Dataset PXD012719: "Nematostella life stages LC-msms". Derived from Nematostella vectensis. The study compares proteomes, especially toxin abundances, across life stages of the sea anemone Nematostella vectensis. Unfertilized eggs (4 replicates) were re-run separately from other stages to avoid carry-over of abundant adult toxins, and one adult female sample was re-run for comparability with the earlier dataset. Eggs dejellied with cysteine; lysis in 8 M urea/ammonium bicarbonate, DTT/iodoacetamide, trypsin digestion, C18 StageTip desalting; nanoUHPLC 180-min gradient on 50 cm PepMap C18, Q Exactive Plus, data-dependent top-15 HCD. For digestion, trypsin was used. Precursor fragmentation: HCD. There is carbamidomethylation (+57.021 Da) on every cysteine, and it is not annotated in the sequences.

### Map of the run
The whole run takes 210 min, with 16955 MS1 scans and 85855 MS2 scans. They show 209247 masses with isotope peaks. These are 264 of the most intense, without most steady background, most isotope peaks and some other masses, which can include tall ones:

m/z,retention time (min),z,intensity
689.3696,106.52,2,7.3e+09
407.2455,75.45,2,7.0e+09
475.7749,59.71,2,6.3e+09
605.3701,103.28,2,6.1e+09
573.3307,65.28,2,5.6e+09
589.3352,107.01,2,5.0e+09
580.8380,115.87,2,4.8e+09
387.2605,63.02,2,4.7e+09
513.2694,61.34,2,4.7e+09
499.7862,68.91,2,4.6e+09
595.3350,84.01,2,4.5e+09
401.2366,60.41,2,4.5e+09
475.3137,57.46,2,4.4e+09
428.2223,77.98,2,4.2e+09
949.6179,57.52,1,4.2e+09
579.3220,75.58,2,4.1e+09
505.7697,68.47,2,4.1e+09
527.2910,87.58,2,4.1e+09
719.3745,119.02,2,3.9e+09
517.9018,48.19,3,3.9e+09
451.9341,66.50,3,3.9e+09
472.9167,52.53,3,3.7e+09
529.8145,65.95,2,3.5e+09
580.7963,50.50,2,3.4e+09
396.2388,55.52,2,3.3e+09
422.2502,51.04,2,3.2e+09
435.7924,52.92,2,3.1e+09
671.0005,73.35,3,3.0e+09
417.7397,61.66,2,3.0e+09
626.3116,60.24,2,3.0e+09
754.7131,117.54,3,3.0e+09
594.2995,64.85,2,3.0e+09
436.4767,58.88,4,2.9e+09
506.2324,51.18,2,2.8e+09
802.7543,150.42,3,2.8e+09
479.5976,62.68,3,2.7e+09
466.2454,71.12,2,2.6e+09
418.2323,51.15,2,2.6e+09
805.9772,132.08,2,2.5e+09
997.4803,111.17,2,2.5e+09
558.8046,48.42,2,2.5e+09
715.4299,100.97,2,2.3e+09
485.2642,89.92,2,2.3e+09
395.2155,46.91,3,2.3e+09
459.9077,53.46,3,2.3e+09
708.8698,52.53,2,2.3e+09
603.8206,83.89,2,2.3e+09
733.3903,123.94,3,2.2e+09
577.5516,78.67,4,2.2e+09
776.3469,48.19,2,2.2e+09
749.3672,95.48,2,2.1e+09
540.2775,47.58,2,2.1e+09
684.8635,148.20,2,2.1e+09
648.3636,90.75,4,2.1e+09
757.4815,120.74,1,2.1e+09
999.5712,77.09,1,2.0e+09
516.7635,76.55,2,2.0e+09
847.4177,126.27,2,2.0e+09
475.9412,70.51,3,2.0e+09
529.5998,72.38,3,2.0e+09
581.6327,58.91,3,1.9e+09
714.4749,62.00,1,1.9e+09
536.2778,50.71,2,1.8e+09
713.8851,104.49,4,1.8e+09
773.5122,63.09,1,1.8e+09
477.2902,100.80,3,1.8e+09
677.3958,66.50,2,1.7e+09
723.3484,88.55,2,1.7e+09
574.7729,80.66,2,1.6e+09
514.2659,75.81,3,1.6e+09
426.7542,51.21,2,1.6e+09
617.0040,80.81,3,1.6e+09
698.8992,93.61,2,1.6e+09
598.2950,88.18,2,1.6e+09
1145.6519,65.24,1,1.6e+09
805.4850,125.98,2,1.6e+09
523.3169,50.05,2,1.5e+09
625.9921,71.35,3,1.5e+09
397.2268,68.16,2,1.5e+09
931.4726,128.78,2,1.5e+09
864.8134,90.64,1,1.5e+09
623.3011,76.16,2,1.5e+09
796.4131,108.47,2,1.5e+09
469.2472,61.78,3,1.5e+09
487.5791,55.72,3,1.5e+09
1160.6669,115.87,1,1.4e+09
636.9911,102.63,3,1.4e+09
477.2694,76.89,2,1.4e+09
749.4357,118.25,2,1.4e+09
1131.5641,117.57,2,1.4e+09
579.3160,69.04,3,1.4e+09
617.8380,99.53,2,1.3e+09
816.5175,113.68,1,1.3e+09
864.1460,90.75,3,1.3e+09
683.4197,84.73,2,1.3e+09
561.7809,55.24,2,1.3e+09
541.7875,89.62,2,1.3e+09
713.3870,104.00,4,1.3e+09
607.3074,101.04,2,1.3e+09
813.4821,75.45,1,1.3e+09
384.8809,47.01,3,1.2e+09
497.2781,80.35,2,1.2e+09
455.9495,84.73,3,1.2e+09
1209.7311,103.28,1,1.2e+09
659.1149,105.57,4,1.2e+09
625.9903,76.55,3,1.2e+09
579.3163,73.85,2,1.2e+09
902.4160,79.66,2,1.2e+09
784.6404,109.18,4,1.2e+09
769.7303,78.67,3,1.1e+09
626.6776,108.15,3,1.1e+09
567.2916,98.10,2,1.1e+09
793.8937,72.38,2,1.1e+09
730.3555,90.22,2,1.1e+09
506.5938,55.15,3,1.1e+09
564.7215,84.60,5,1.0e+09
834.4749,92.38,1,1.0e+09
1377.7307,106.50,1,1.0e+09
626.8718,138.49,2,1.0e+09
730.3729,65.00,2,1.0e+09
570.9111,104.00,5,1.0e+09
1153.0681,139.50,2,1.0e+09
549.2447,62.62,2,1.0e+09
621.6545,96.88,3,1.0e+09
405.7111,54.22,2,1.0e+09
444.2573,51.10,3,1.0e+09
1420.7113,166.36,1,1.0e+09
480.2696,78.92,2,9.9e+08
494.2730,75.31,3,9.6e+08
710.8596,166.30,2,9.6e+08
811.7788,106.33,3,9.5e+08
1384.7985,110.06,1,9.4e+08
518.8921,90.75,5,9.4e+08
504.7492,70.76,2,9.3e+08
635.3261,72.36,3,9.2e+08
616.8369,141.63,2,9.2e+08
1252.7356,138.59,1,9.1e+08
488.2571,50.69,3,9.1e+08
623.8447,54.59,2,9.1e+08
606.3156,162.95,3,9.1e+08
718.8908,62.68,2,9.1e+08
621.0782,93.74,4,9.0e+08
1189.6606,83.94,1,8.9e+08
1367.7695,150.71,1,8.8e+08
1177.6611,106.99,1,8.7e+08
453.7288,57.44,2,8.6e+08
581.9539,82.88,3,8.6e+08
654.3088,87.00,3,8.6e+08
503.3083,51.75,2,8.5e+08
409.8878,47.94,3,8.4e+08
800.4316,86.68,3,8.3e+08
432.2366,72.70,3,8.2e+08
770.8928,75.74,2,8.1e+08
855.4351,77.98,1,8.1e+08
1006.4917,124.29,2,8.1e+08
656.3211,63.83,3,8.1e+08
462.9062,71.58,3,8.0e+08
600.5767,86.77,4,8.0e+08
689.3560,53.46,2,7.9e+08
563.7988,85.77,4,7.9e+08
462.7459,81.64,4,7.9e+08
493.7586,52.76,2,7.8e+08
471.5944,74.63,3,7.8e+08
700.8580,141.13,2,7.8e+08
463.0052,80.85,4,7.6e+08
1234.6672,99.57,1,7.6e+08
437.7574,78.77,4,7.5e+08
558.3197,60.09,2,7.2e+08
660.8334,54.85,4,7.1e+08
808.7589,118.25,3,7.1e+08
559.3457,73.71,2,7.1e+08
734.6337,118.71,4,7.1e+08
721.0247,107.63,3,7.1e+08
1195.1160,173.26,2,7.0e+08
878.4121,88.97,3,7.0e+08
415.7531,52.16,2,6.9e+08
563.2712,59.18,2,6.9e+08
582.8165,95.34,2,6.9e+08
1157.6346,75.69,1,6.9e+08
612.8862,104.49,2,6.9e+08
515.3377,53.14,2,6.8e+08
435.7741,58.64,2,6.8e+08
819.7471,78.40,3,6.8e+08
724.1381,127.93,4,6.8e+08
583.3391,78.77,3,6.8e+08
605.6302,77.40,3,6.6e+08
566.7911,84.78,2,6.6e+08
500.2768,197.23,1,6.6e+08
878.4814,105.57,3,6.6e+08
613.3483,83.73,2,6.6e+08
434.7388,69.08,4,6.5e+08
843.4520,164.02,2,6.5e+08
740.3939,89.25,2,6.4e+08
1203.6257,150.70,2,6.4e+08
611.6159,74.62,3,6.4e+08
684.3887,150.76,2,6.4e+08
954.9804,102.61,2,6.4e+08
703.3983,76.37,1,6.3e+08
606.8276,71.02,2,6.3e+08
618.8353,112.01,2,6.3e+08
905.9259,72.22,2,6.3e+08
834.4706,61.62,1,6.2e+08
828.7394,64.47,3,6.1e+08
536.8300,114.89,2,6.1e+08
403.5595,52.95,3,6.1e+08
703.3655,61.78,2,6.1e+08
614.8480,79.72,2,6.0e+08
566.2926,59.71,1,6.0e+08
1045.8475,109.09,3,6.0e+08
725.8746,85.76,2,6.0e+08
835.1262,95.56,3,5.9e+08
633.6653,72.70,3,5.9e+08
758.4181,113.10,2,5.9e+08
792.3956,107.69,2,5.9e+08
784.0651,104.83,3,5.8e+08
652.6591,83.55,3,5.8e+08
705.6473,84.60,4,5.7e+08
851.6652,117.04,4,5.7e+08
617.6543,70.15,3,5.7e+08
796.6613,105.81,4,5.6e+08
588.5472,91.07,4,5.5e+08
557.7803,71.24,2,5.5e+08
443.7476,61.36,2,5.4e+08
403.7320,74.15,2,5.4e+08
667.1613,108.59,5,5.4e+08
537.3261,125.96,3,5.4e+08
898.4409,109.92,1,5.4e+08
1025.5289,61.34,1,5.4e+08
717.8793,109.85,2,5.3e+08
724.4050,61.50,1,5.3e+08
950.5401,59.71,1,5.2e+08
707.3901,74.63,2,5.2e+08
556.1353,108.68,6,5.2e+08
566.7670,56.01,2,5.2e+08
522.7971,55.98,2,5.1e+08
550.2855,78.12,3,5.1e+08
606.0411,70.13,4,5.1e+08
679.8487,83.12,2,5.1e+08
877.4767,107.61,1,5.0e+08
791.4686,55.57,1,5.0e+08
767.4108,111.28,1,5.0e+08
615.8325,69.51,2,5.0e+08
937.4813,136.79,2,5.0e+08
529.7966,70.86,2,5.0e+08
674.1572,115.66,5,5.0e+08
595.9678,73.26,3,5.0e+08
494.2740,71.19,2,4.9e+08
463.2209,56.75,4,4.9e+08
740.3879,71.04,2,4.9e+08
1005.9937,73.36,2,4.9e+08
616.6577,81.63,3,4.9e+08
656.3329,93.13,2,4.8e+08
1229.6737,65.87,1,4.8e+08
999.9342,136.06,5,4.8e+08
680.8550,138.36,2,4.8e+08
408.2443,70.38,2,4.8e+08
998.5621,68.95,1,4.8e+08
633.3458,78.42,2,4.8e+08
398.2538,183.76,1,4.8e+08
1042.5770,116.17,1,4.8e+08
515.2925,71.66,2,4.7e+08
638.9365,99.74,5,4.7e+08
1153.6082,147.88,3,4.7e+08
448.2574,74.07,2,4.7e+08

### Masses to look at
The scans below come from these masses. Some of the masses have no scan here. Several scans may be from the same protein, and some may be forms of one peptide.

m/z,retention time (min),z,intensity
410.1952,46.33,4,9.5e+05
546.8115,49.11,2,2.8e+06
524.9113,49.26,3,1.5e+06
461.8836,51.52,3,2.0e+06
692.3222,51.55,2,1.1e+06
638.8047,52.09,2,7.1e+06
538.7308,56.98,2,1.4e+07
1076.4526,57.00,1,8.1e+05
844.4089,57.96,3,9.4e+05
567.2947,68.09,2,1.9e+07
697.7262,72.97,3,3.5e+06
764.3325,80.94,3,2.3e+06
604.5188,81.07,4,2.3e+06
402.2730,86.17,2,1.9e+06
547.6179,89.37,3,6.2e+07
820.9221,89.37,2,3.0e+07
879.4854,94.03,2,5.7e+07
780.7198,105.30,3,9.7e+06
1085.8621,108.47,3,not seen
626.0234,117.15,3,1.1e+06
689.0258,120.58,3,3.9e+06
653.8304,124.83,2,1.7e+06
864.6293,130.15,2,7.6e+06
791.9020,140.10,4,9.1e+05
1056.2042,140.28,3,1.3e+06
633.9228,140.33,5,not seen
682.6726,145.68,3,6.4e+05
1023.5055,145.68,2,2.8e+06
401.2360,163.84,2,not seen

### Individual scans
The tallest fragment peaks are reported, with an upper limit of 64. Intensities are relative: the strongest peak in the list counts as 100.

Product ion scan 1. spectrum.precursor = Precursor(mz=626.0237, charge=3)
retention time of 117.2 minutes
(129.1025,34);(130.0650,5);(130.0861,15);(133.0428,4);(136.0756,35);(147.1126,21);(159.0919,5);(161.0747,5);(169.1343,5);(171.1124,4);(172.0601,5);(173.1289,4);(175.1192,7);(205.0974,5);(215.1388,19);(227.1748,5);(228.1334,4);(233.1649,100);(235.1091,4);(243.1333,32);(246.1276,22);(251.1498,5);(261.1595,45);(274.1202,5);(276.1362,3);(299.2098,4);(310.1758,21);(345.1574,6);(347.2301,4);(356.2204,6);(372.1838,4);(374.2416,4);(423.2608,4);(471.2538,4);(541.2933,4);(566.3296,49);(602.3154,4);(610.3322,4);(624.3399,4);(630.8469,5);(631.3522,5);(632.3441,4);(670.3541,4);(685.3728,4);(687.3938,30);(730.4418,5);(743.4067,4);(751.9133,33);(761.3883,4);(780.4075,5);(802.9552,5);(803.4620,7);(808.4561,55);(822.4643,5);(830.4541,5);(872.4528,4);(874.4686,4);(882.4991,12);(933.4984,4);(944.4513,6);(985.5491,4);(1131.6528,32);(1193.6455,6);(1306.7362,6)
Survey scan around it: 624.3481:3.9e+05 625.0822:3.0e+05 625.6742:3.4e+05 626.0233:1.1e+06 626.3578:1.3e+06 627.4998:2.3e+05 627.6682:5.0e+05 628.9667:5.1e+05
Best candidate: LFLELEPQLRDVLYK
Confidence: 0.99
Annotation: 147.1126 is y1, 310.1758 is y2, 423.2608 is y3, 1131.6528 is y9, 566.3296 is y9^2, 630.8469 is y10^2, 687.3938 is y11^2, 751.9133 is y12^2, 808.4561 is y13^2, 261.1595 is b2, 374.2416 is b3, 129.1025 is y1-18, 130.0861 is y1-17, 743.4067 is y12-17^2, 233.1649 is a2, 215.1388 is int. LE-28, 243.1333 is int. LE, 356.2204 is int. LEL, 610.3322 is int. PQLRD, 136.0756 is imm(Y), 631.3522 is y10^2 isotope

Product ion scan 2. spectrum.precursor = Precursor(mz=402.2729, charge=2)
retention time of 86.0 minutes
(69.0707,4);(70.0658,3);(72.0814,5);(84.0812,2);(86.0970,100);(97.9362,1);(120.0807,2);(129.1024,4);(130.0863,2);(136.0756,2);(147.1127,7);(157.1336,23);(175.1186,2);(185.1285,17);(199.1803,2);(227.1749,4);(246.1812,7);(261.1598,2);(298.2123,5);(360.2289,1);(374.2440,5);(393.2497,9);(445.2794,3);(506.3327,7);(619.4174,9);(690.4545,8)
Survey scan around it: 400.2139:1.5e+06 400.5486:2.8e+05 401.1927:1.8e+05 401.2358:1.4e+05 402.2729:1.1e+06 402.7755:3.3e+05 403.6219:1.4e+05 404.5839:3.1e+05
Best candidate: IAIIFVK
Confidence: 0.99
Annotation: 147.1127 is y1, 246.1812 is y2, 393.2497 is y3, 506.3327 is y4, 619.4174 is y5, 690.4545 is y6, 185.1285 is b2, 298.2123 is b3, 129.1024 is y1-18, 130.0863 is y1-17, 157.1336 is a2, 199.1803 is int. II-28, 227.1749 is int. II, 261.1598 is int. IF, 360.2289 is int. IFV, 374.2440 is int. IIF, 445.2794 is int. AIIF, 72.0814 is imm(V), 84.0812 is imm(K-17), 86.0970 is imm(L/I), 120.0807 is imm(F)

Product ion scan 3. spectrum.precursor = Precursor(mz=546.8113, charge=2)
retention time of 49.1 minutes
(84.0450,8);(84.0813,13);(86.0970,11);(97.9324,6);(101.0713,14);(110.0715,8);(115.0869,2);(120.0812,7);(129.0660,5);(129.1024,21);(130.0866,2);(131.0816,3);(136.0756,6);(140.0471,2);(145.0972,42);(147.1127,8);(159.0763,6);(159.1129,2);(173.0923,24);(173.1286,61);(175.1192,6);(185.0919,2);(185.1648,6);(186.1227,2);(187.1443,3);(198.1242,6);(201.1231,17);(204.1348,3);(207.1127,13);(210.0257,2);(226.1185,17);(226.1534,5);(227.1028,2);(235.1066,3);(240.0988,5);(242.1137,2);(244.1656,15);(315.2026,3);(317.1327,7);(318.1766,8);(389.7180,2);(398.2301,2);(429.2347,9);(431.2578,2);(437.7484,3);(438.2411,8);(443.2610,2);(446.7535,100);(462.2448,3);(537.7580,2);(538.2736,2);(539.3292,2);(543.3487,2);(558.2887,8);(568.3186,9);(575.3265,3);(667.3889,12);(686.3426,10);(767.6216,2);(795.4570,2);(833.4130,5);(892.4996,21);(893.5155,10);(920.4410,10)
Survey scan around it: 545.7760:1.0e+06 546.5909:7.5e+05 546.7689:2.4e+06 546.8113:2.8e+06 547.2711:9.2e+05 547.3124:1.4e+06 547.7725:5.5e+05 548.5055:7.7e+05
Best candidate: TVPQVHINGK
Confidence: 0.99
Annotation: 147.1127 is y1, 204.1348 is y2, 318.1766 is y3, 431.2578 is y4, 568.3186 is y5, 667.3889 is y6, 398.2301 is y7^2, 892.4996 is y8, 446.7535 is y8^2, 201.1231 is b2, 129.1024 is y1-18, 130.0866 is y1-17, 186.1227 is y2-18, 389.7180 is y7-17^2, 438.2411 is y8-17^2, 173.1286 is a2, 198.1242 is int. PQ-28, 226.1185 is int. PQ, 462.2448 is int. PQVH, 575.3265 is int. PQVHI, 84.0450 is imm(Q-17), 84.0813 is imm(K-17), 86.0970 is imm(L/I), 101.0713 is imm(Q), 110.0715 is imm(H)
Likely interfering peptide: TASFQDQAPK [z=2] - 173.0923 is b2, 244.1656 is y2, 315.2026 is y3, 443.2610 is y4, 558.2887 is y5, 686.3426 is y6, 833.4130 is y7, 920.4410 is y8

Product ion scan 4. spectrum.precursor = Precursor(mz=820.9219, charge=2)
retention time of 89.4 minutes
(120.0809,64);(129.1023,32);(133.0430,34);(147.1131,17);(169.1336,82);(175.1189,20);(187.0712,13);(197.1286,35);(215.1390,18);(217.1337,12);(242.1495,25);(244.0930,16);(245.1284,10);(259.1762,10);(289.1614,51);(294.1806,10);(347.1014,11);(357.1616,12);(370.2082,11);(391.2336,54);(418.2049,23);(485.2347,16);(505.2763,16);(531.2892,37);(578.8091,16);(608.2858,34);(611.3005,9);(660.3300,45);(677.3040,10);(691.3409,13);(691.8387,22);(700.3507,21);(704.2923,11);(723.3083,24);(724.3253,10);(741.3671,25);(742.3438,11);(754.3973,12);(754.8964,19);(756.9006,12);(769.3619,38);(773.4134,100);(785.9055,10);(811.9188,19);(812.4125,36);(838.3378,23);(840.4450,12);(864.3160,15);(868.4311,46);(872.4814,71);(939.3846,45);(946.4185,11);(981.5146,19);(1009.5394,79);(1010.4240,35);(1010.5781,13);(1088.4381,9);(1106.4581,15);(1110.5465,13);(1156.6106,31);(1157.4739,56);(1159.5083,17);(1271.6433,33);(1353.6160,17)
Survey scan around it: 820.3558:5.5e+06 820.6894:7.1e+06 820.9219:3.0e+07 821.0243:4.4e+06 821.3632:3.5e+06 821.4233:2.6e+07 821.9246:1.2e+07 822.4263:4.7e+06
Best candidate: AGLQDFHVIEIENR
Confidence: 0.99
Annotation: 175.1189 is y1, 289.1614 is y2, 418.2049 is y3, 531.2892 is y4, 660.3300 is y5, 773.4134 is y6, 872.4814 is y7, 1009.5394 is y8, 505.2763 is y8^2, 1156.6106 is y9, 578.8091 is y9^2, 1271.6433 is y10, 700.3507 is y11^2, 756.9006 is y12^2, 242.1495 is b3, 370.2082 is b4, 485.2347 is b5, 769.3619 is b7, 868.4311 is b8, 981.5146 is b9, 691.3409 is y11-18^2, 691.8387 is y11-17^2, 741.3671 is a7, 811.9188 is prec-18^2, 812.4125 is prec-17^2, 244.0930 is int. QD, 120.0809 is imm(F)

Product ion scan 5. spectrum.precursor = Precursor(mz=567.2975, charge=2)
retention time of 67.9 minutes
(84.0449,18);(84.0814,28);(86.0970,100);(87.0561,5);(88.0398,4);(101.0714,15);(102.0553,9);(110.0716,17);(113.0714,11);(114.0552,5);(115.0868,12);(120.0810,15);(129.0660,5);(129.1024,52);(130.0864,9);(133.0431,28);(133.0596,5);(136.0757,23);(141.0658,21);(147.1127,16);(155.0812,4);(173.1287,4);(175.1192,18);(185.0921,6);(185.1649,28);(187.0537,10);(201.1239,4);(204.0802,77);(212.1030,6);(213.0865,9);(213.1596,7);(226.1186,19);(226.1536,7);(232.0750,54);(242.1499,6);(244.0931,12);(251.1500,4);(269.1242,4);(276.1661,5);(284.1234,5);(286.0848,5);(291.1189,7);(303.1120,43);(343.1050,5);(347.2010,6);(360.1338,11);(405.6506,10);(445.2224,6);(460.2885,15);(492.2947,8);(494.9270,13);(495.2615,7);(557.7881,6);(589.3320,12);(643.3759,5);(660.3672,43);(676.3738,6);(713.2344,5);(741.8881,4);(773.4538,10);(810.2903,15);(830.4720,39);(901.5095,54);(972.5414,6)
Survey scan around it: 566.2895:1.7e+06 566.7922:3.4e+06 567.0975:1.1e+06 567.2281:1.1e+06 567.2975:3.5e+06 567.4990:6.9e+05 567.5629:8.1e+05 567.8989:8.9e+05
Best candidate: CAAGLAELATR as its M+1 isotope
Confidence: 0.99
Annotation: 175.1192 is y1, 276.1661 is y2, 347.2010 is y3, 460.2885 is y4, 589.3320 is y5, 660.3672 is y6, 773.4538 is y7, 830.4720 is y8, 901.5095 is y9, 972.5414 is y10, 232.0750 is b2, 303.1120 is b3, 360.1338 is b4, 133.0431 is a1, 204.0802 is a2, 557.7881 is prec-18^2, 101.0714 is int. AG-28, 129.0660 is int. AG, 242.1499 is int. AGL, 84.0449 is imm(E-18), 86.0970 is imm(L/I), 102.0553 is imm(E)

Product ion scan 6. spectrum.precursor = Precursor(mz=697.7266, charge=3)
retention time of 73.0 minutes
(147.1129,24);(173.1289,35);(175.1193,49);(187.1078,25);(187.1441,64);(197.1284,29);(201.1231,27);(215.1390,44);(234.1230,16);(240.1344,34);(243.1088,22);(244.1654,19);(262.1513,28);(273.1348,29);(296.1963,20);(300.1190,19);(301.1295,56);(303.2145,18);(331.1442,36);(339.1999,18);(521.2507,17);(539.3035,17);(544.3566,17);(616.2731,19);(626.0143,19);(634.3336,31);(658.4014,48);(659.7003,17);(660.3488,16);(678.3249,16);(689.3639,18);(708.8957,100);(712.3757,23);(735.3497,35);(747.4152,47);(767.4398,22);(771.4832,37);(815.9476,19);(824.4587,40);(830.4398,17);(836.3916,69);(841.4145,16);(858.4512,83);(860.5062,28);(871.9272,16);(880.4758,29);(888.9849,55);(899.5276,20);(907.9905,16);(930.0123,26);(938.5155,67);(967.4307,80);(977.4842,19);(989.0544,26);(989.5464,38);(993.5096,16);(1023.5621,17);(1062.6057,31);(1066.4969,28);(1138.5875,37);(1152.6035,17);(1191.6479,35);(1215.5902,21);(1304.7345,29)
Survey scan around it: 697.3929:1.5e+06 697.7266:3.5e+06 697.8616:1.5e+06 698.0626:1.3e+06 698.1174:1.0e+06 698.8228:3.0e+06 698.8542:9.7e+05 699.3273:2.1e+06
Best candidate: LTVENTKLEYQINQLKR as its M+1 isotope
Confidence: 0.99
Annotation: 175.1193 is y1, 303.2145 is y2, 544.3566 is y4, 658.4014 is y5, 771.4832 is y6, 1062.6057 is y8, 1304.7345 is y10, 767.4398 is y12^2, 824.4587 is y13^2, 888.9849 is y14^2, 938.5155 is y15^2, 626.0143 is y15^3, 989.0544 is y16^2, 659.7003 is y16^3, 215.1390 is b2, 899.5276 is b8, 660.3488 is b11^2, 815.9476 is y13-17^2, 880.4758 is y14-17^2, 930.0123 is y15-17^2, 197.1284 is b2-18, 296.1963 is b3-18, 187.1441 is a2

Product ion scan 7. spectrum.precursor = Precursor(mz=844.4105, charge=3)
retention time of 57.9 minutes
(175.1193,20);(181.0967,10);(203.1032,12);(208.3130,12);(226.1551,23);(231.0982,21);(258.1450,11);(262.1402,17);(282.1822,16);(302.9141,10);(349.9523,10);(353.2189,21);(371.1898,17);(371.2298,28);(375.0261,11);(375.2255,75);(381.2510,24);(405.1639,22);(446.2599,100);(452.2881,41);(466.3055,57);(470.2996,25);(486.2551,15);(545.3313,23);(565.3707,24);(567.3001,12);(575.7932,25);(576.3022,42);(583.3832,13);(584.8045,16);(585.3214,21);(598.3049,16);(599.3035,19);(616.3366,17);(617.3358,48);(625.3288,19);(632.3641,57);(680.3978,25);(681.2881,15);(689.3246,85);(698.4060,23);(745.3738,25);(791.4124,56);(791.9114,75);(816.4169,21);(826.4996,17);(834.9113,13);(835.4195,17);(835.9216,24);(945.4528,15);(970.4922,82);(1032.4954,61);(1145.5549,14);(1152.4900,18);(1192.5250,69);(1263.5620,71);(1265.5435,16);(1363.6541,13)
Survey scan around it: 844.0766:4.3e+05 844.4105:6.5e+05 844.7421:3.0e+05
Best candidate: TETIRPASNPTVACSEAFNTAHR as its M+1 isotope
Confidence: 0.99
Annotation: 175.1193 is y1, 598.3049 is y5, 745.3738 is y6, 816.4169 is y7, 945.4528 is y8, 1032.4954 is y9, 1192.5250 is y10, 1263.5620 is y11, 231.0982 is b2, 970.4922 is b9, 584.8045 is b11^2, 575.7932 is b11-18^2, 625.3288 is b12-18^2, 203.1032 is a2, 599.3035 is y5 isotope

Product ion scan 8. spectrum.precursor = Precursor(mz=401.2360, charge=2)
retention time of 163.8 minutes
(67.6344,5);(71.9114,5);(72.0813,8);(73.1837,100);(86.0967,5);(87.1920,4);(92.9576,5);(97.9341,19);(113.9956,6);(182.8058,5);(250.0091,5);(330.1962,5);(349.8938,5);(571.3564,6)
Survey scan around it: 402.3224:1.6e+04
Best candidate: MVAPKQK
Confidence: 0.60
Annotation: 571.3564 is y5, 72.0813 is imm(V)

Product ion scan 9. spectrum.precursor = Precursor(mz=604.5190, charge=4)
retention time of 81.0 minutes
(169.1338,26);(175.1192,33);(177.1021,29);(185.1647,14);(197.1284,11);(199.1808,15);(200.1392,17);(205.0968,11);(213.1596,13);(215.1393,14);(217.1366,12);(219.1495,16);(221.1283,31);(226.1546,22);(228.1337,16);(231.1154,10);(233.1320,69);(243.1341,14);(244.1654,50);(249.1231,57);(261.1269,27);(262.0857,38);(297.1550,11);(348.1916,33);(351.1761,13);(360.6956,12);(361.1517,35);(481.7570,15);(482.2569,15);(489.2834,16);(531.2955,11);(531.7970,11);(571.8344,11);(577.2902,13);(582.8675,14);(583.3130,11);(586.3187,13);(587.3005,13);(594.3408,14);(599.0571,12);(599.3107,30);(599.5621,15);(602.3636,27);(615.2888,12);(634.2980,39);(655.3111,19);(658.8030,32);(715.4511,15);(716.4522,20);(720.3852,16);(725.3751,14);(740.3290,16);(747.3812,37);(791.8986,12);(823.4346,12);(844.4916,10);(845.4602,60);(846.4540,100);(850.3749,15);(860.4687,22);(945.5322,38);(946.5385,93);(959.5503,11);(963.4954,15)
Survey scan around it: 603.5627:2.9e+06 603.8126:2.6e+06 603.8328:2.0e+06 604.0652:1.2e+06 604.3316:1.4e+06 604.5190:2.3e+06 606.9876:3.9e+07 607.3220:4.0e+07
Best candidate: none found

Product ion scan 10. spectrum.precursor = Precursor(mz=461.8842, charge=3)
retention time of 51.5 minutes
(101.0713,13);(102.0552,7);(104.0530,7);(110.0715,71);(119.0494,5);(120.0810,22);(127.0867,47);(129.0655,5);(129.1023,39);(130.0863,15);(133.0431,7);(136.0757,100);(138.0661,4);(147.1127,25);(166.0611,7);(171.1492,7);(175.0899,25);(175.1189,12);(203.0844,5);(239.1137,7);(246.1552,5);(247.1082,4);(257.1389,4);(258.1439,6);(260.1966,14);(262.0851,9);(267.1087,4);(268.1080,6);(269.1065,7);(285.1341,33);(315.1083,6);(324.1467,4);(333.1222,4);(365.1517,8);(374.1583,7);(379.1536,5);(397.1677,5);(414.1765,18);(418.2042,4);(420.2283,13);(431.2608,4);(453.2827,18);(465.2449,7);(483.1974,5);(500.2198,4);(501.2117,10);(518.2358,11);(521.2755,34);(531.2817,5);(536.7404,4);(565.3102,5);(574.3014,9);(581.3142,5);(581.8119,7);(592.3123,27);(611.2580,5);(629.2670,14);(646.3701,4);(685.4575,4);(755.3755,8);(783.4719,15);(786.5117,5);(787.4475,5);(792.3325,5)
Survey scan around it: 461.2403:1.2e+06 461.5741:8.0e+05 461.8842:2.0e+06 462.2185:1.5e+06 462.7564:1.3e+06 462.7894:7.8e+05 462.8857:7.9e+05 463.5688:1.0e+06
Best candidate: FHESQYATCLK
Confidence: 0.99
Annotation: 147.1127 is y1, 260.1966 is y2, 420.2283 is y3, 521.2755 is y4, 592.3123 is y5, 755.3755 is y6, 285.1341 is b2, 414.1765 is b3, 501.2117 is b4, 629.2670 is b5, 792.3325 is b6, 129.1023 is y1-18, 130.0863 is y1-17, 574.3014 is y5-18, 483.1974 is b4-18, 611.2580 is b5-18, 257.1389 is a2, 239.1137 is int. HE-28, 262.0851 is int. TC, 267.1087 is int. HE, 333.1222 is int. ATC, 101.0713 is imm(Q), 102.0552 is imm(E), 110.0715 is imm(H), 120.0810 is imm(F), 133.0431 is imm(C(cam)), 136.0757 is imm(Y)

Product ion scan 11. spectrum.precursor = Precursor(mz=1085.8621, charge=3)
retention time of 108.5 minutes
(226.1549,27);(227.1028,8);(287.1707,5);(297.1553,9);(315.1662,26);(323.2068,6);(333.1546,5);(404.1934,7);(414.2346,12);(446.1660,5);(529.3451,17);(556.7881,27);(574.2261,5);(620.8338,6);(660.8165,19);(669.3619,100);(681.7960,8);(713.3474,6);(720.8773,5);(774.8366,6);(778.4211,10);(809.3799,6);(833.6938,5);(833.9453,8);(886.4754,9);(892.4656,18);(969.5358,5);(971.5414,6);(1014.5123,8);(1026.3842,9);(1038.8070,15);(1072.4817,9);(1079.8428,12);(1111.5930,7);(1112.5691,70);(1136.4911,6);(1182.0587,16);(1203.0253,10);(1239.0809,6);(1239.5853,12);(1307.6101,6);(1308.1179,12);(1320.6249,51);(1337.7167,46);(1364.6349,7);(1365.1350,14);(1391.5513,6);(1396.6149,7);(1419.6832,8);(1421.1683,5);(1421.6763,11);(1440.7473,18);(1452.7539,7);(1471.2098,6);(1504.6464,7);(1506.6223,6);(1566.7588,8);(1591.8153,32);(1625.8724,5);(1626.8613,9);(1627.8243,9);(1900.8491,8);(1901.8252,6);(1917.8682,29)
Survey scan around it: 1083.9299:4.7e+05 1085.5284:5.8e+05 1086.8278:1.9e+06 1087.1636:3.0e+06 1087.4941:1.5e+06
Best candidate: NSIVLNHNPFMCFIDDPKPEQNDQLIR as its M+1 isotope
Confidence: 0.90
Annotation: 529.3451 is y4, 886.4754 is y7, 1112.5691 is y9, 556.7881 is y9^2, 620.8338 is y10^2, 1337.7167 is y11, 669.3619 is y11^2, 1452.7539 is y12, 1182.0587 is y19^2, 1239.0809 is y20^2, 1307.6101 is y21^2, 1364.6349 is y22^2, 1421.1683 is y23^2, 315.1662 is b3, 414.2346 is b4, 778.4211 is b7, 892.4656 is b8, 1917.8682 is b16, 297.1553 is b3-18, 1900.8491 is b16-17, 287.1707 is a3, 226.1549 is int. PK, 227.1028 is int. PE, 323.2068 is int. PKP, 1239.5853 is y20^2 isotope, 1308.1179 is y21^2 isotope, 1365.1350 is y22^2 isotope, 1421.6763 is y23^2 isotope

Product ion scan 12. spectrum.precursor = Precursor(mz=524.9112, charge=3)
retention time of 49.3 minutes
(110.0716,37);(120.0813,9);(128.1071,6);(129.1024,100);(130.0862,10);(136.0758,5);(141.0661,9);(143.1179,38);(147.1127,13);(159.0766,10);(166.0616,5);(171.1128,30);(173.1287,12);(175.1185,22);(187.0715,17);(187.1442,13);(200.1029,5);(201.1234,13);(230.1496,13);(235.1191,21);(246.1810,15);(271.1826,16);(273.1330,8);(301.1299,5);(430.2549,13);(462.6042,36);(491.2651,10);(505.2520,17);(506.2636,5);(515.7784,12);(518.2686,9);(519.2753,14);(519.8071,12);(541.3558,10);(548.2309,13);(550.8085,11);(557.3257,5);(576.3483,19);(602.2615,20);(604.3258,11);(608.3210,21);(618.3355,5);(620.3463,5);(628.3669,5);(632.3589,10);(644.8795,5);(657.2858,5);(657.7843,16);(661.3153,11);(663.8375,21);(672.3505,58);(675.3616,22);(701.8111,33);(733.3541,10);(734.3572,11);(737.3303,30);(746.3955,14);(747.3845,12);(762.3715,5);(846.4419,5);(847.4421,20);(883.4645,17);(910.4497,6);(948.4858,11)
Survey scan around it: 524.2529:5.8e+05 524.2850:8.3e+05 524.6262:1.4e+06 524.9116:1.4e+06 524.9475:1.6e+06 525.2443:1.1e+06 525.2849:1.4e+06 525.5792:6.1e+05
Best candidate: VAAQCCHAAVGLCR
Confidence: 0.99
Annotation: 175.1185 is y1, 505.2520 is y4, 604.3258 is y5, 675.3616 is y6, 746.3955 is y7, 883.4645 is y8, 602.2615 is y10^2, 701.8111 is y12^2, 737.3303 is y13^2, 171.1128 is b2, 657.7843 is y11-17^2, 143.1179 is a2, 110.0716 is imm(H)

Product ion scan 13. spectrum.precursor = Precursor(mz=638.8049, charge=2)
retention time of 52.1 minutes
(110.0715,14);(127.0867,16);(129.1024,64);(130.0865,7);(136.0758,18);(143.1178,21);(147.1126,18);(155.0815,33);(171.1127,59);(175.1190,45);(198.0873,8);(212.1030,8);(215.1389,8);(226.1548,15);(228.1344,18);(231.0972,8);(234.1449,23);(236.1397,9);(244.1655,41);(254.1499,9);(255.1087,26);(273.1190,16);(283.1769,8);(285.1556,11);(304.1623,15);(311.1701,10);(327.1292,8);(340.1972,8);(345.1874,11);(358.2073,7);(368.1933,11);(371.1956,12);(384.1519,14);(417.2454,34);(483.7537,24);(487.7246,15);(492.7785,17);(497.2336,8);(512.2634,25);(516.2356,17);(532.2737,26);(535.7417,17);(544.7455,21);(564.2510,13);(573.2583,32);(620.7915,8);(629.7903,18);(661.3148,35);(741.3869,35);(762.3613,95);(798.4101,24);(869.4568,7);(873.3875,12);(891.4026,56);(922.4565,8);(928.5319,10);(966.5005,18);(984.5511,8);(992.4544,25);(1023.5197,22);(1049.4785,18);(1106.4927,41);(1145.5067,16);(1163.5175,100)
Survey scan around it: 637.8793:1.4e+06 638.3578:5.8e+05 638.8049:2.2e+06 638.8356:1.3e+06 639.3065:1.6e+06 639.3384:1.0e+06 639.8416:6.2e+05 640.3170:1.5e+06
Best candidate: IGGGTETEDLER
Confidence: 0.99
Annotation: 175.1190 is y1, 304.1623 is y2, 417.2454 is y3, 532.2737 is y4, 661.3148 is y5, 762.3613 is y6, 891.4026 is y7, 992.4544 is y8, 1049.4785 is y9, 1106.4927 is y10, 1163.5175 is y11, 171.1127 is b2, 228.1344 is b3, 285.1556 is b4, 873.3875 is y7-18, 487.7246 is y8-18^2, 516.2356 is y9-18^2, 544.7455 is y10-18^2, 1145.5067 is y11-18, 573.2583 is y11-18^2, 368.1933 is b5-18, 497.2336 is b6-18, 143.1178 is a2, 231.0972 is int. TE, 273.1190 is int. GGGT

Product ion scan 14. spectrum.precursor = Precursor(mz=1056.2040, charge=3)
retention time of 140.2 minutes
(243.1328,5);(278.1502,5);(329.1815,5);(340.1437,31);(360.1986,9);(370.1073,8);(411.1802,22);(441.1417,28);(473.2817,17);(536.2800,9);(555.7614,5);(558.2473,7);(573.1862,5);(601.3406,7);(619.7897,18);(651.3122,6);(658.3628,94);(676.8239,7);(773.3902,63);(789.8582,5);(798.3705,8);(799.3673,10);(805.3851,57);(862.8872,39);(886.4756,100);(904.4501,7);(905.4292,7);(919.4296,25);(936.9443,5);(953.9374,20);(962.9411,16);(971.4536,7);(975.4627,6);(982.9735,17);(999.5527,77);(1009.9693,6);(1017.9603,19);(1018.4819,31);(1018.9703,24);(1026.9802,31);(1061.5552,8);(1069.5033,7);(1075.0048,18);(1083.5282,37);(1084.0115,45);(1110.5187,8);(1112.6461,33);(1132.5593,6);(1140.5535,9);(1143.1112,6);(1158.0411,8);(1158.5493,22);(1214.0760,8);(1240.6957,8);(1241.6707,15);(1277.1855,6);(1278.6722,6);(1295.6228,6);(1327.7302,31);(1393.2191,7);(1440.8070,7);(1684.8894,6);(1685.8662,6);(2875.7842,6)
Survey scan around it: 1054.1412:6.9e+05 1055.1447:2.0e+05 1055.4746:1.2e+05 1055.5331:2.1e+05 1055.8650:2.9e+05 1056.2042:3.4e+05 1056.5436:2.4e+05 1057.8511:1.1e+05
Best candidate: MAHAFNTTVHQLEDELSQLILDGQINAR as its M+2 isotope
Confidence: 0.99
Annotation: 360.1986 is y3, 473.2817 is y4, 601.3406 is y5, 658.3628 is y6, 773.3902 is y7, 886.4756 is y8, 999.5527 is y9, 1112.6461 is y10, 1240.6957 is y11, 1327.7302 is y12, 1440.8070 is y13, 1684.8894 is y15, 340.1437 is b3, 411.1802 is b4, 558.2473 is b5, 1110.5187 is b10, 555.7614 is b10^2, 619.7897 is b11^2, 798.3705 is b14^2, 862.8872 is b15^2, 919.4296 is b16^2, 962.9411 is b17^2, 1026.9802 is b18^2, 1083.5282 is b19^2, 789.8582 is b14-17^2, 953.9374 is b17-18^2, 1017.9603 is b18-18^2, 1075.0048 is b19-17^2, 243.1328 is int. LE, 329.1815 is int. LSQ

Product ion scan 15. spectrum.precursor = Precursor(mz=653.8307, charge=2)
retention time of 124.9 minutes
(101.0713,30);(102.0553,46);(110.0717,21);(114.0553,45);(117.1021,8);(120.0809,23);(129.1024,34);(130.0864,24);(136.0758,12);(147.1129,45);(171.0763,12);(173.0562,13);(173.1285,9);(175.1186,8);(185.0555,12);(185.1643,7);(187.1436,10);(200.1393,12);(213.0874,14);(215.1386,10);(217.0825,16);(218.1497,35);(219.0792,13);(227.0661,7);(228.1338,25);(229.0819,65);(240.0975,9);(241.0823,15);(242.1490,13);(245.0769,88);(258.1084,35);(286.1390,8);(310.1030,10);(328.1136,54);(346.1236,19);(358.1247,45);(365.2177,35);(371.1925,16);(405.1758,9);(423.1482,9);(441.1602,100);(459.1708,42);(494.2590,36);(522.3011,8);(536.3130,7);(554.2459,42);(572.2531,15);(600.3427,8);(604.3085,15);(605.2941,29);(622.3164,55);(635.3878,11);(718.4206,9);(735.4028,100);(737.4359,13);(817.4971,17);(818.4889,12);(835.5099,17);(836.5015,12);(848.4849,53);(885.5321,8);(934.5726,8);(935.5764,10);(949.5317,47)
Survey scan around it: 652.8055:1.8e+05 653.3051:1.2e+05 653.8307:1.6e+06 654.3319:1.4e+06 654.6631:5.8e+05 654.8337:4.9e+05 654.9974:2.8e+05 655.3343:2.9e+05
Best candidate: [Acetyl]-ADETLIQEFAK
Confidence: 0.99
Annotation: 147.1129 is y1, 218.1497 is y2, 365.2177 is y3, 494.2590 is y4, 622.3164 is y5, 735.4028 is y6, 848.4849 is y7, 949.5317 is y8, 114.0553 is b1, 229.0819 is b2, 358.1247 is b3, 459.1708 is b4, 572.2531 is b5, 129.1024 is y1-18, 130.0864 is y1-17, 200.1393 is y2-18, 604.3085 is y5-18, 605.2941 is y5-17, 441.1602 is b4-18, 554.2459 is b5-18, 187.1436 is int. TL-28, 215.1386 is int. TL, 217.0825 is int. DE-28, 227.0661 is int. DE-18, 240.0975 is int. QE-18, 242.1490 is int. IQ, 245.0769 is int. DE, 258.1084 is int. QE, 328.1136 is int. DET-18, 346.1236 is int. DET, 371.1925 is int. IQE, 405.1758 is int. QEF, 101.0713 is imm(Q), 102.0553 is imm(E), 120.0809 is imm(F)

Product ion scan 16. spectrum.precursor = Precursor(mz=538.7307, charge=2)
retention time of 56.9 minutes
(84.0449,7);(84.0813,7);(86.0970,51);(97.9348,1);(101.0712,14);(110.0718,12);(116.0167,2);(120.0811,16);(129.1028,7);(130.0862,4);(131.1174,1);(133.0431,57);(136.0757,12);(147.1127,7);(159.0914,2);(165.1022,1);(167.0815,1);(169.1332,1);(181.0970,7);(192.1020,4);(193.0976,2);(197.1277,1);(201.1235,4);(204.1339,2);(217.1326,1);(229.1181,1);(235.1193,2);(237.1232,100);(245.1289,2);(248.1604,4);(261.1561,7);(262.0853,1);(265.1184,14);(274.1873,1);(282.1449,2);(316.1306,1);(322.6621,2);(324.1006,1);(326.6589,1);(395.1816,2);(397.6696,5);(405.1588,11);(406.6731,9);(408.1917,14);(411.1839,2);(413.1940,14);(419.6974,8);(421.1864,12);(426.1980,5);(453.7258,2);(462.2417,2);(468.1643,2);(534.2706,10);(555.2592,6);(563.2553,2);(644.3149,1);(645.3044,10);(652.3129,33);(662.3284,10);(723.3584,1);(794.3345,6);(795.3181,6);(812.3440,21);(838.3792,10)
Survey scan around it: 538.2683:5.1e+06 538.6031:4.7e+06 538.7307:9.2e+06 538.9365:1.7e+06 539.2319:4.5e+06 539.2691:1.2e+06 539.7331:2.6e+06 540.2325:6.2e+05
Best candidate: TYCPFCTK
Confidence: 0.99
Annotation: 147.1127 is y1, 248.1604 is y2, 408.1917 is y3, 555.2592 is y4, 652.3129 is y5, 326.6589 is y5^2, 812.3440 is y6, 406.6731 is y6^2, 265.1184 is b2, 129.1028 is y1-18, 130.0862 is y1-17, 794.3345 is y6-18, 795.3181 is y6-17, 397.6696 is y6-18^2, 237.1232 is a2, 217.1326 is int. PF-28, 245.1289 is int. PF, 262.0853 is int. CT, 324.1006 is int. YC, 405.1588 is int. CPF, 84.0813 is imm(K-17), 120.0811 is imm(F), 133.0431 is imm(C(cam)), 136.0757 is imm(Y)

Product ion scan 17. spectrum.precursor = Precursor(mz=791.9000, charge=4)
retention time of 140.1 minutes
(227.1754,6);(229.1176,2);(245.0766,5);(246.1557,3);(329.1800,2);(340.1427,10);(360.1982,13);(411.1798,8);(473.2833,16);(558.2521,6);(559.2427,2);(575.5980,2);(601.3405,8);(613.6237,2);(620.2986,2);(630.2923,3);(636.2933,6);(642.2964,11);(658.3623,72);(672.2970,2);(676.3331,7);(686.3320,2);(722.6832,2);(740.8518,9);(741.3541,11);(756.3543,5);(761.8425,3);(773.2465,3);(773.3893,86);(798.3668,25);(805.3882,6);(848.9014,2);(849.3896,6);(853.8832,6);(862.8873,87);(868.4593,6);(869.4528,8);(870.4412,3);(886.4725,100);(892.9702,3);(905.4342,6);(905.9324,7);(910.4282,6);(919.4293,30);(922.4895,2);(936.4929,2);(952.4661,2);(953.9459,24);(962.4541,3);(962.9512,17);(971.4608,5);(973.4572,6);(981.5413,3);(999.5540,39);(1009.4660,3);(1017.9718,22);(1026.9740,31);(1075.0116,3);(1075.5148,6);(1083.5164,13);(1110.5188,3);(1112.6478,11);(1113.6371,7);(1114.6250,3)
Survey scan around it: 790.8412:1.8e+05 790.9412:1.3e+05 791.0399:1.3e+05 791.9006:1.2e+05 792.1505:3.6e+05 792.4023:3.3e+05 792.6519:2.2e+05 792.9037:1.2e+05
Best candidate: MAHAFNTTVHQLEDELSQLILDGQINAR
Confidence: 0.99
Annotation: 246.1557 is y2, 360.1982 is y3, 473.2833 is y4, 601.3405 is y5, 658.3623 is y6, 773.3893 is y7, 886.4725 is y8, 999.5540 is y9, 1112.6478 is y10, 340.1427 is b3, 411.1798 is b4, 558.2521 is b5, 672.2970 is b6, 973.4572 is b9, 1110.5188 is b10, 676.3331 is b12^2, 740.8518 is b13^2, 798.3668 is b14^2, 862.8873 is b15^2, 575.5980 is b15^3, 919.4293 is b16^2, 962.9512 is b17^2, 642.2964 is b17^3, 1026.9740 is b18^2, 1083.5164 is b19^2, 722.6832 is b19^3, 756.3543 is y7-17, 868.4593 is y8-18, 869.4528 is y8-17, 981.5413 is y9-18, 853.8832 is b15-18^2, 910.4282 is b16-18^2, 953.9459 is b17-18^2, 1017.9718 is b18-18^2, 1075.0116 is b19-17^2, 227.1754 is int. LI, 229.1176 is int. LD, 245.0766 is int. ED, 329.1800 is int. LSQ, 741.3541 is b13^2 isotope, 1075.5148 is b19-17^2 isotope

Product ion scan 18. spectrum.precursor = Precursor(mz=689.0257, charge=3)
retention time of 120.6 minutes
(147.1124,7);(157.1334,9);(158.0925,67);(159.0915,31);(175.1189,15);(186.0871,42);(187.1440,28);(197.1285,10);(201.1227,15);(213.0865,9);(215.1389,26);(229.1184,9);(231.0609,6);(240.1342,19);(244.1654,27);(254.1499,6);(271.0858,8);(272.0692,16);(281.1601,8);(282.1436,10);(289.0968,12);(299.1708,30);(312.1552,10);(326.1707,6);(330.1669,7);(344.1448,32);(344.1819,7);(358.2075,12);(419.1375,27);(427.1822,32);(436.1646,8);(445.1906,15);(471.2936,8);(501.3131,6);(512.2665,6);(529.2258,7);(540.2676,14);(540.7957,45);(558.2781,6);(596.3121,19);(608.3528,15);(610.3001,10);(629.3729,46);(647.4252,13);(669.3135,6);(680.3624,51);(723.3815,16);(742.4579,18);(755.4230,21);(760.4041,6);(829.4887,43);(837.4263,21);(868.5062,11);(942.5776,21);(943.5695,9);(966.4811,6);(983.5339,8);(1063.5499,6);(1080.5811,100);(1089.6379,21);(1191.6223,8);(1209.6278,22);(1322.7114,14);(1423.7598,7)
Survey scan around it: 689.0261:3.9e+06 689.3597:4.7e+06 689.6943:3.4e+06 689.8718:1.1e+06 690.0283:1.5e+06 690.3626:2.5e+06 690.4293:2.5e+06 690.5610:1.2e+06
Best candidate: NALDDLTLEPDIFHLNPK
Confidence: 0.99
Annotation: 147.1124 is y1, 244.1654 is y2, 358.2075 is y3, 471.2936 is y4, 608.3528 is y5, 755.4230 is y6, 868.5062 is y7, 983.5339 is y8, 1080.5811 is y9, 540.7957 is y9^2, 1209.6278 is y10, 1322.7114 is y11, 1423.7598 is y12, 186.0871 is b2, 299.1708 is b3, 529.2258 is b5, 1063.5499 is y9-17, 1191.6223 is y10-18, 596.3121 is y10-18^2, 760.4041 is y13-17^2, 281.1601 is b3-18, 282.1436 is b3-17, 158.0925 is a2, 187.1440 is int. LT-28, 197.1285 is int. LT-18, 201.1227 is int. LD-28, 213.0865 is int. PD, 215.1389 is int. LT, 229.1184 is int. LD, 231.0609 is int. DD, 312.1552 is int. DLT-18, 326.1707 is int. PDI, 330.1669 is int. DLT, 344.1448 is int. LDD, 344.1819 is int. TLE, 445.1906 is int. DDLT, 610.3001 is int. PDIFH, 723.3815 is int. PDIFHL

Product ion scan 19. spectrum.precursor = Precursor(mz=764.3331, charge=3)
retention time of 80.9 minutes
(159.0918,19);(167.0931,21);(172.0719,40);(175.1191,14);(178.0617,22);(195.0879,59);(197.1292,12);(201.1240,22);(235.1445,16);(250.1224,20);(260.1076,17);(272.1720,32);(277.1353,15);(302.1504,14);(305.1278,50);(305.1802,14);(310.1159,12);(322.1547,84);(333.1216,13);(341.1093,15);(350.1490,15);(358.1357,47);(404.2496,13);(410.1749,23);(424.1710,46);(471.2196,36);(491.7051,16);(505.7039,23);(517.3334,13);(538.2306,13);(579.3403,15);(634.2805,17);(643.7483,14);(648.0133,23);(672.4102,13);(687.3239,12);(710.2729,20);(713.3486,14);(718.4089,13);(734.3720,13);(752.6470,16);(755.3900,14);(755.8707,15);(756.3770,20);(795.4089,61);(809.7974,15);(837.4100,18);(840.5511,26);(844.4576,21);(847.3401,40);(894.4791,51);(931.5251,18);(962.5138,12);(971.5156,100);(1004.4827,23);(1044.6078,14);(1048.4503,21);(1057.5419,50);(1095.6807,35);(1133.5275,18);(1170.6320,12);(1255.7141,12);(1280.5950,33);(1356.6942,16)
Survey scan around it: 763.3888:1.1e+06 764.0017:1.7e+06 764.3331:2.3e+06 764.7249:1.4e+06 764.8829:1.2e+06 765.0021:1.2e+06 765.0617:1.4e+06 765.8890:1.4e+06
Best candidate: GHDDLGDHYFECGDLNNALK as its M+1 isotope
Confidence: 0.99
Annotation: 672.4102 is y6, 844.4576 is y8, 1004.4827 is y9, 1133.5275 is y10, 1280.5950 is y11, 1048.4503 is y18^2, 195.0879 is b2, 310.1159 is b3, 538.2306 is b5, 710.2729 is b7, 847.3401 is b8, 424.1710 is b8^2, 505.7039 is b9^2, 643.7483 is b11^2, 809.7974 is b14^2, 167.0931 is a2

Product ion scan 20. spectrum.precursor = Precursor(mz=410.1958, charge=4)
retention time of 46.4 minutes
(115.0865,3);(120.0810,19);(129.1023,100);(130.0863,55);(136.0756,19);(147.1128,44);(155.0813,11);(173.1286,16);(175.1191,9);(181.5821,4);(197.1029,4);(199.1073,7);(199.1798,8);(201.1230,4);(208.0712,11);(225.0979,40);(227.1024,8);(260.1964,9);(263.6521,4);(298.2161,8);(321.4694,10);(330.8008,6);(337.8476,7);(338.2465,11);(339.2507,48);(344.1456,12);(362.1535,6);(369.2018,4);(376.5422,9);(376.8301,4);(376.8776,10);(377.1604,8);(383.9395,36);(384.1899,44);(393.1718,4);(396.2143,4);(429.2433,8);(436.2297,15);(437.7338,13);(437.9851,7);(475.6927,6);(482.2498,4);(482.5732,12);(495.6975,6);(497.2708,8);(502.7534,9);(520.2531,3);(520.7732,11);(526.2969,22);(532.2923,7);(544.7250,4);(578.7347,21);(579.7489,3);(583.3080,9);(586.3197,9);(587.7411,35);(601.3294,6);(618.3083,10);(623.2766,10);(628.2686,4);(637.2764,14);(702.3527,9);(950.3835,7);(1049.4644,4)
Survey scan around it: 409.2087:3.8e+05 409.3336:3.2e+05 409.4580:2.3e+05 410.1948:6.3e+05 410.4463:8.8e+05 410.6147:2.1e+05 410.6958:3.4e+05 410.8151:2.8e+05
Best candidate: unidentified

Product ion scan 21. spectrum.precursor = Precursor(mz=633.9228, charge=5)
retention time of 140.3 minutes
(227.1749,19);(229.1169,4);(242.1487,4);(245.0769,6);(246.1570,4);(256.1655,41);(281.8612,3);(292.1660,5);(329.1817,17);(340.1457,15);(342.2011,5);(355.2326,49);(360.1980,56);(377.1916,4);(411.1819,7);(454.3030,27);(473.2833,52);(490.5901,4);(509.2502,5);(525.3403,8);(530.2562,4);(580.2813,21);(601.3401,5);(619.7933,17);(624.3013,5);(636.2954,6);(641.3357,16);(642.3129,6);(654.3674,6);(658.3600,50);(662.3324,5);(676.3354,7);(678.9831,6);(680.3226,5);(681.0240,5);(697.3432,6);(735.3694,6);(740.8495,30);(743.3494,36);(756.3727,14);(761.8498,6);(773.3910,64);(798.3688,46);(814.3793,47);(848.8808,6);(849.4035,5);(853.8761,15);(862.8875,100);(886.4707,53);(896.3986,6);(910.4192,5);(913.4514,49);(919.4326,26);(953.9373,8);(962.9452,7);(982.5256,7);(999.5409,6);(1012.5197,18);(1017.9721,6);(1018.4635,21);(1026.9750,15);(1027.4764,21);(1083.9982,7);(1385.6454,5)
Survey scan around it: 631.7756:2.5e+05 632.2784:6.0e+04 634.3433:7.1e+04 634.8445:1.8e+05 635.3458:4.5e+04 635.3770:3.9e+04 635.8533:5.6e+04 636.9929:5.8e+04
Best candidate: MAHAFNTTVHQLEDELSQLILDGQINAR as its M+1 isotope
Confidence: 0.98
Annotation: 246.1570 is y2, 360.1980 is y3, 473.2833 is y4, 601.3401 is y5, 658.3600 is y6, 773.3910 is y7, 886.4707 is y8, 999.5409 is y9, 340.1457 is b3, 411.1819 is b4, 619.7933 is b11^2, 676.3354 is b12^2, 740.8495 is b13^2, 798.3688 is b14^2, 862.8875 is b15^2, 919.4326 is b16^2, 962.9452 is b17^2, 642.3129 is b17^3, 1026.9750 is b18^2, 641.3357 is y6-17, 756.3727 is y7-17, 982.5256 is y9-17, 853.8761 is b15-18^2, 910.4192 is b16-18^2, 953.9373 is b17-18^2, 1017.9721 is b18-18^2, 1018.4635 is b18-17^2, 227.1749 is int. LI, 229.1169 is int. LD, 242.1487 is int. QL, 245.0769 is int. ED, 329.1817 is int. LSQ, 342.2011 is int. ILD, 355.2326 is int. QLI, 1027.4764 is b18^2 isotope

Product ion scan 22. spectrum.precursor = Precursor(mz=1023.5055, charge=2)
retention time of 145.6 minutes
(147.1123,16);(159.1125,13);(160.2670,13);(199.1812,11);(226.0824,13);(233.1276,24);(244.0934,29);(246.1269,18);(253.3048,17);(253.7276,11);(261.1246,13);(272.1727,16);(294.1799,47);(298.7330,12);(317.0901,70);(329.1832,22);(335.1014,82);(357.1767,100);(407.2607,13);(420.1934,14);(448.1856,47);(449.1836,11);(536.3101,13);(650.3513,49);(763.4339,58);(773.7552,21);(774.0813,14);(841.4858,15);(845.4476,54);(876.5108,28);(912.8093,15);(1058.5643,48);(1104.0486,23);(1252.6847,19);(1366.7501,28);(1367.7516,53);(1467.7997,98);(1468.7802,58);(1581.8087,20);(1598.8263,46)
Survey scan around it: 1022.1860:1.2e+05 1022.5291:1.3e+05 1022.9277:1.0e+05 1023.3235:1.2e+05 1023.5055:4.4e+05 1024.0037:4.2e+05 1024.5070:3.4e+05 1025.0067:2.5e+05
Best candidate: SSCIMTNTQFILNELFK
Confidence: 0.99
Annotation: 147.1123 is y1, 294.1799 is y2, 407.2607 is y3, 536.3101 is y4, 650.3513 is y5, 763.4339 is y6, 876.5108 is y7, 1252.6847 is y10, 1366.7501 is y11, 1467.7997 is y12, 1598.8263 is y13, 335.1014 is b3, 448.1856 is b4, 1581.8087 is y13-17, 317.0901 is b3-18, 420.1934 is a4, 226.0824 is int. NE-18, 244.0934 is int. NE, 357.1767 is int. LNE

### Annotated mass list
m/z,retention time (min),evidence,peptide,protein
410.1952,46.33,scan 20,unknown,-
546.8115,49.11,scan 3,TVPQVHINGK,"Glutaredoxin-2, mitochondrial (A7SJ69)"
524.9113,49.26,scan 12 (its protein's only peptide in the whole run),VAAQCCHAAVGLCR,peptidyl-tRNA hydrolase (A7S519) (rests on one peptide)
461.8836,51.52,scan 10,FHESQYATCLK,PCI domain-containing protein (A7SHI2)
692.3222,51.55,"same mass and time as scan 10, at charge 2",FHESQYATCLK,PCI domain-containing protein (A7SHI2)
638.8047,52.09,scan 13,IGGGTETEDLER,"Glutaredoxin-2, mitochondrial (A7SJ69)"
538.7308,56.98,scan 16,TYCPFCTK,"Glutaredoxin-2, mitochondrial (A7SJ69)"
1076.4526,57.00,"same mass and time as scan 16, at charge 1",TYCPFCTK,"Glutaredoxin-2, mitochondrial (A7SJ69)"
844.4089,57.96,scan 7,TETIRPASNPTVACSEAFNTAHR as its M+1 isotope,Choline/carnitine acyltransferase domain-containing protein (A7S6T0)
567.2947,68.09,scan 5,CAAGLAELATR as its M+1 isotope,PCI domain-containing protein (A7SHI2)
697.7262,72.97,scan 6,LTVENTKLEYQINQLKR as its M+1 isotope,arginine--tRNA ligase (A7S643)
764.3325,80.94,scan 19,GHDDLGDHYFECGDLNNALK as its M+1 isotope,PCI domain-containing protein (A7SHI2)
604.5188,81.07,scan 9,unknown,-
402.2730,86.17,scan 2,IAIIFVK,PCI domain-containing protein (A7SHI2)
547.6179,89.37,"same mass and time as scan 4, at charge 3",AGLQDFHVIEIENR,"Glutaredoxin-2, mitochondrial (A7SJ69)"
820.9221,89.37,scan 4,AGLQDFHVIEIENR,"Glutaredoxin-2, mitochondrial (A7SJ69)"
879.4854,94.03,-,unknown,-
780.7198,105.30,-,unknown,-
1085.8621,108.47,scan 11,NSIVLNHNPFMCFIDDPKPEQNDQLIR as its M+1 isotope,Choline/carnitine acyltransferase domain-containing protein (A7S6T0)
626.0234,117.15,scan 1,LFLELEPQLRDVLYK,PCI domain-containing protein (A7SHI2)
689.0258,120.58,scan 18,NALDDLTLEPDIFHLNPK,Choline/carnitine acyltransferase domain-containing protein (A7S6T0)
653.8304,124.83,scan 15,[Acetyl]-ADETLIQEFAK,arginine--tRNA ligase (A7S643)
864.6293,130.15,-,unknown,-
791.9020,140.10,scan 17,MAHAFNTTVHQLEDELSQLILDGQINAR,PCI domain-containing protein (A7SHI2)
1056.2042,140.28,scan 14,MAHAFNTTVHQLEDELSQLILDGQINAR as its M+2 isotope,PCI domain-containing protein (A7SHI2)
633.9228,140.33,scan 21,MAHAFNTTVHQLEDELSQLILDGQINAR as its M+1 isotope,PCI domain-containing protein (A7SHI2)
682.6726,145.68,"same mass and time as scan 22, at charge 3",SSCIMTNTQFILNELFK,arginine--tRNA ligase (A7S643)
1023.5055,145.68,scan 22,SSCIMTNTQFILNELFK,arginine--tRNA ligase (A7S643)
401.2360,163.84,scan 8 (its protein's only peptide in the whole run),MVAPKQK (uncertain),"Dynein heavy chain (A7S285), if the peptide is right (rests on one peptide)"

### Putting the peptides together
- Scans 1, 2, 5, 10, 14, 17, 19 and 21: 6 peptides of PCI domain-containing protein (NEMVEDRAFT_v1g189928, A7SHI2). These scans cover residues 76-82, 150-169, 234-244, 301-326 and 372-399 of its 466 residues.
- Scans 3, 4, 13 and 16: 4 peptides of Glutaredoxin-2, mitochondrial (NEMVEDRAFT_v1g227249, A7SJ69). These scans cover residues 26-33, 41-54, 72-81 and 83-94 of its 108 residues.
- Scans 6, 15 and 22: 3 peptides of arginine--tRNA ligase (NEMVEDRAFT_v1g207386, A7S643). These scans cover residues 2-12, 55-71 and 80-96 of its 171 residues.
- Scans 7, 11 and 18: 3 peptides of Choline/carnitine acyltransferase domain-containing protein (NEMVEDRAFT_v1g167183, A7S6T0). These scans cover residues 137-163, 176-193 and 511-533 of its 669 residues.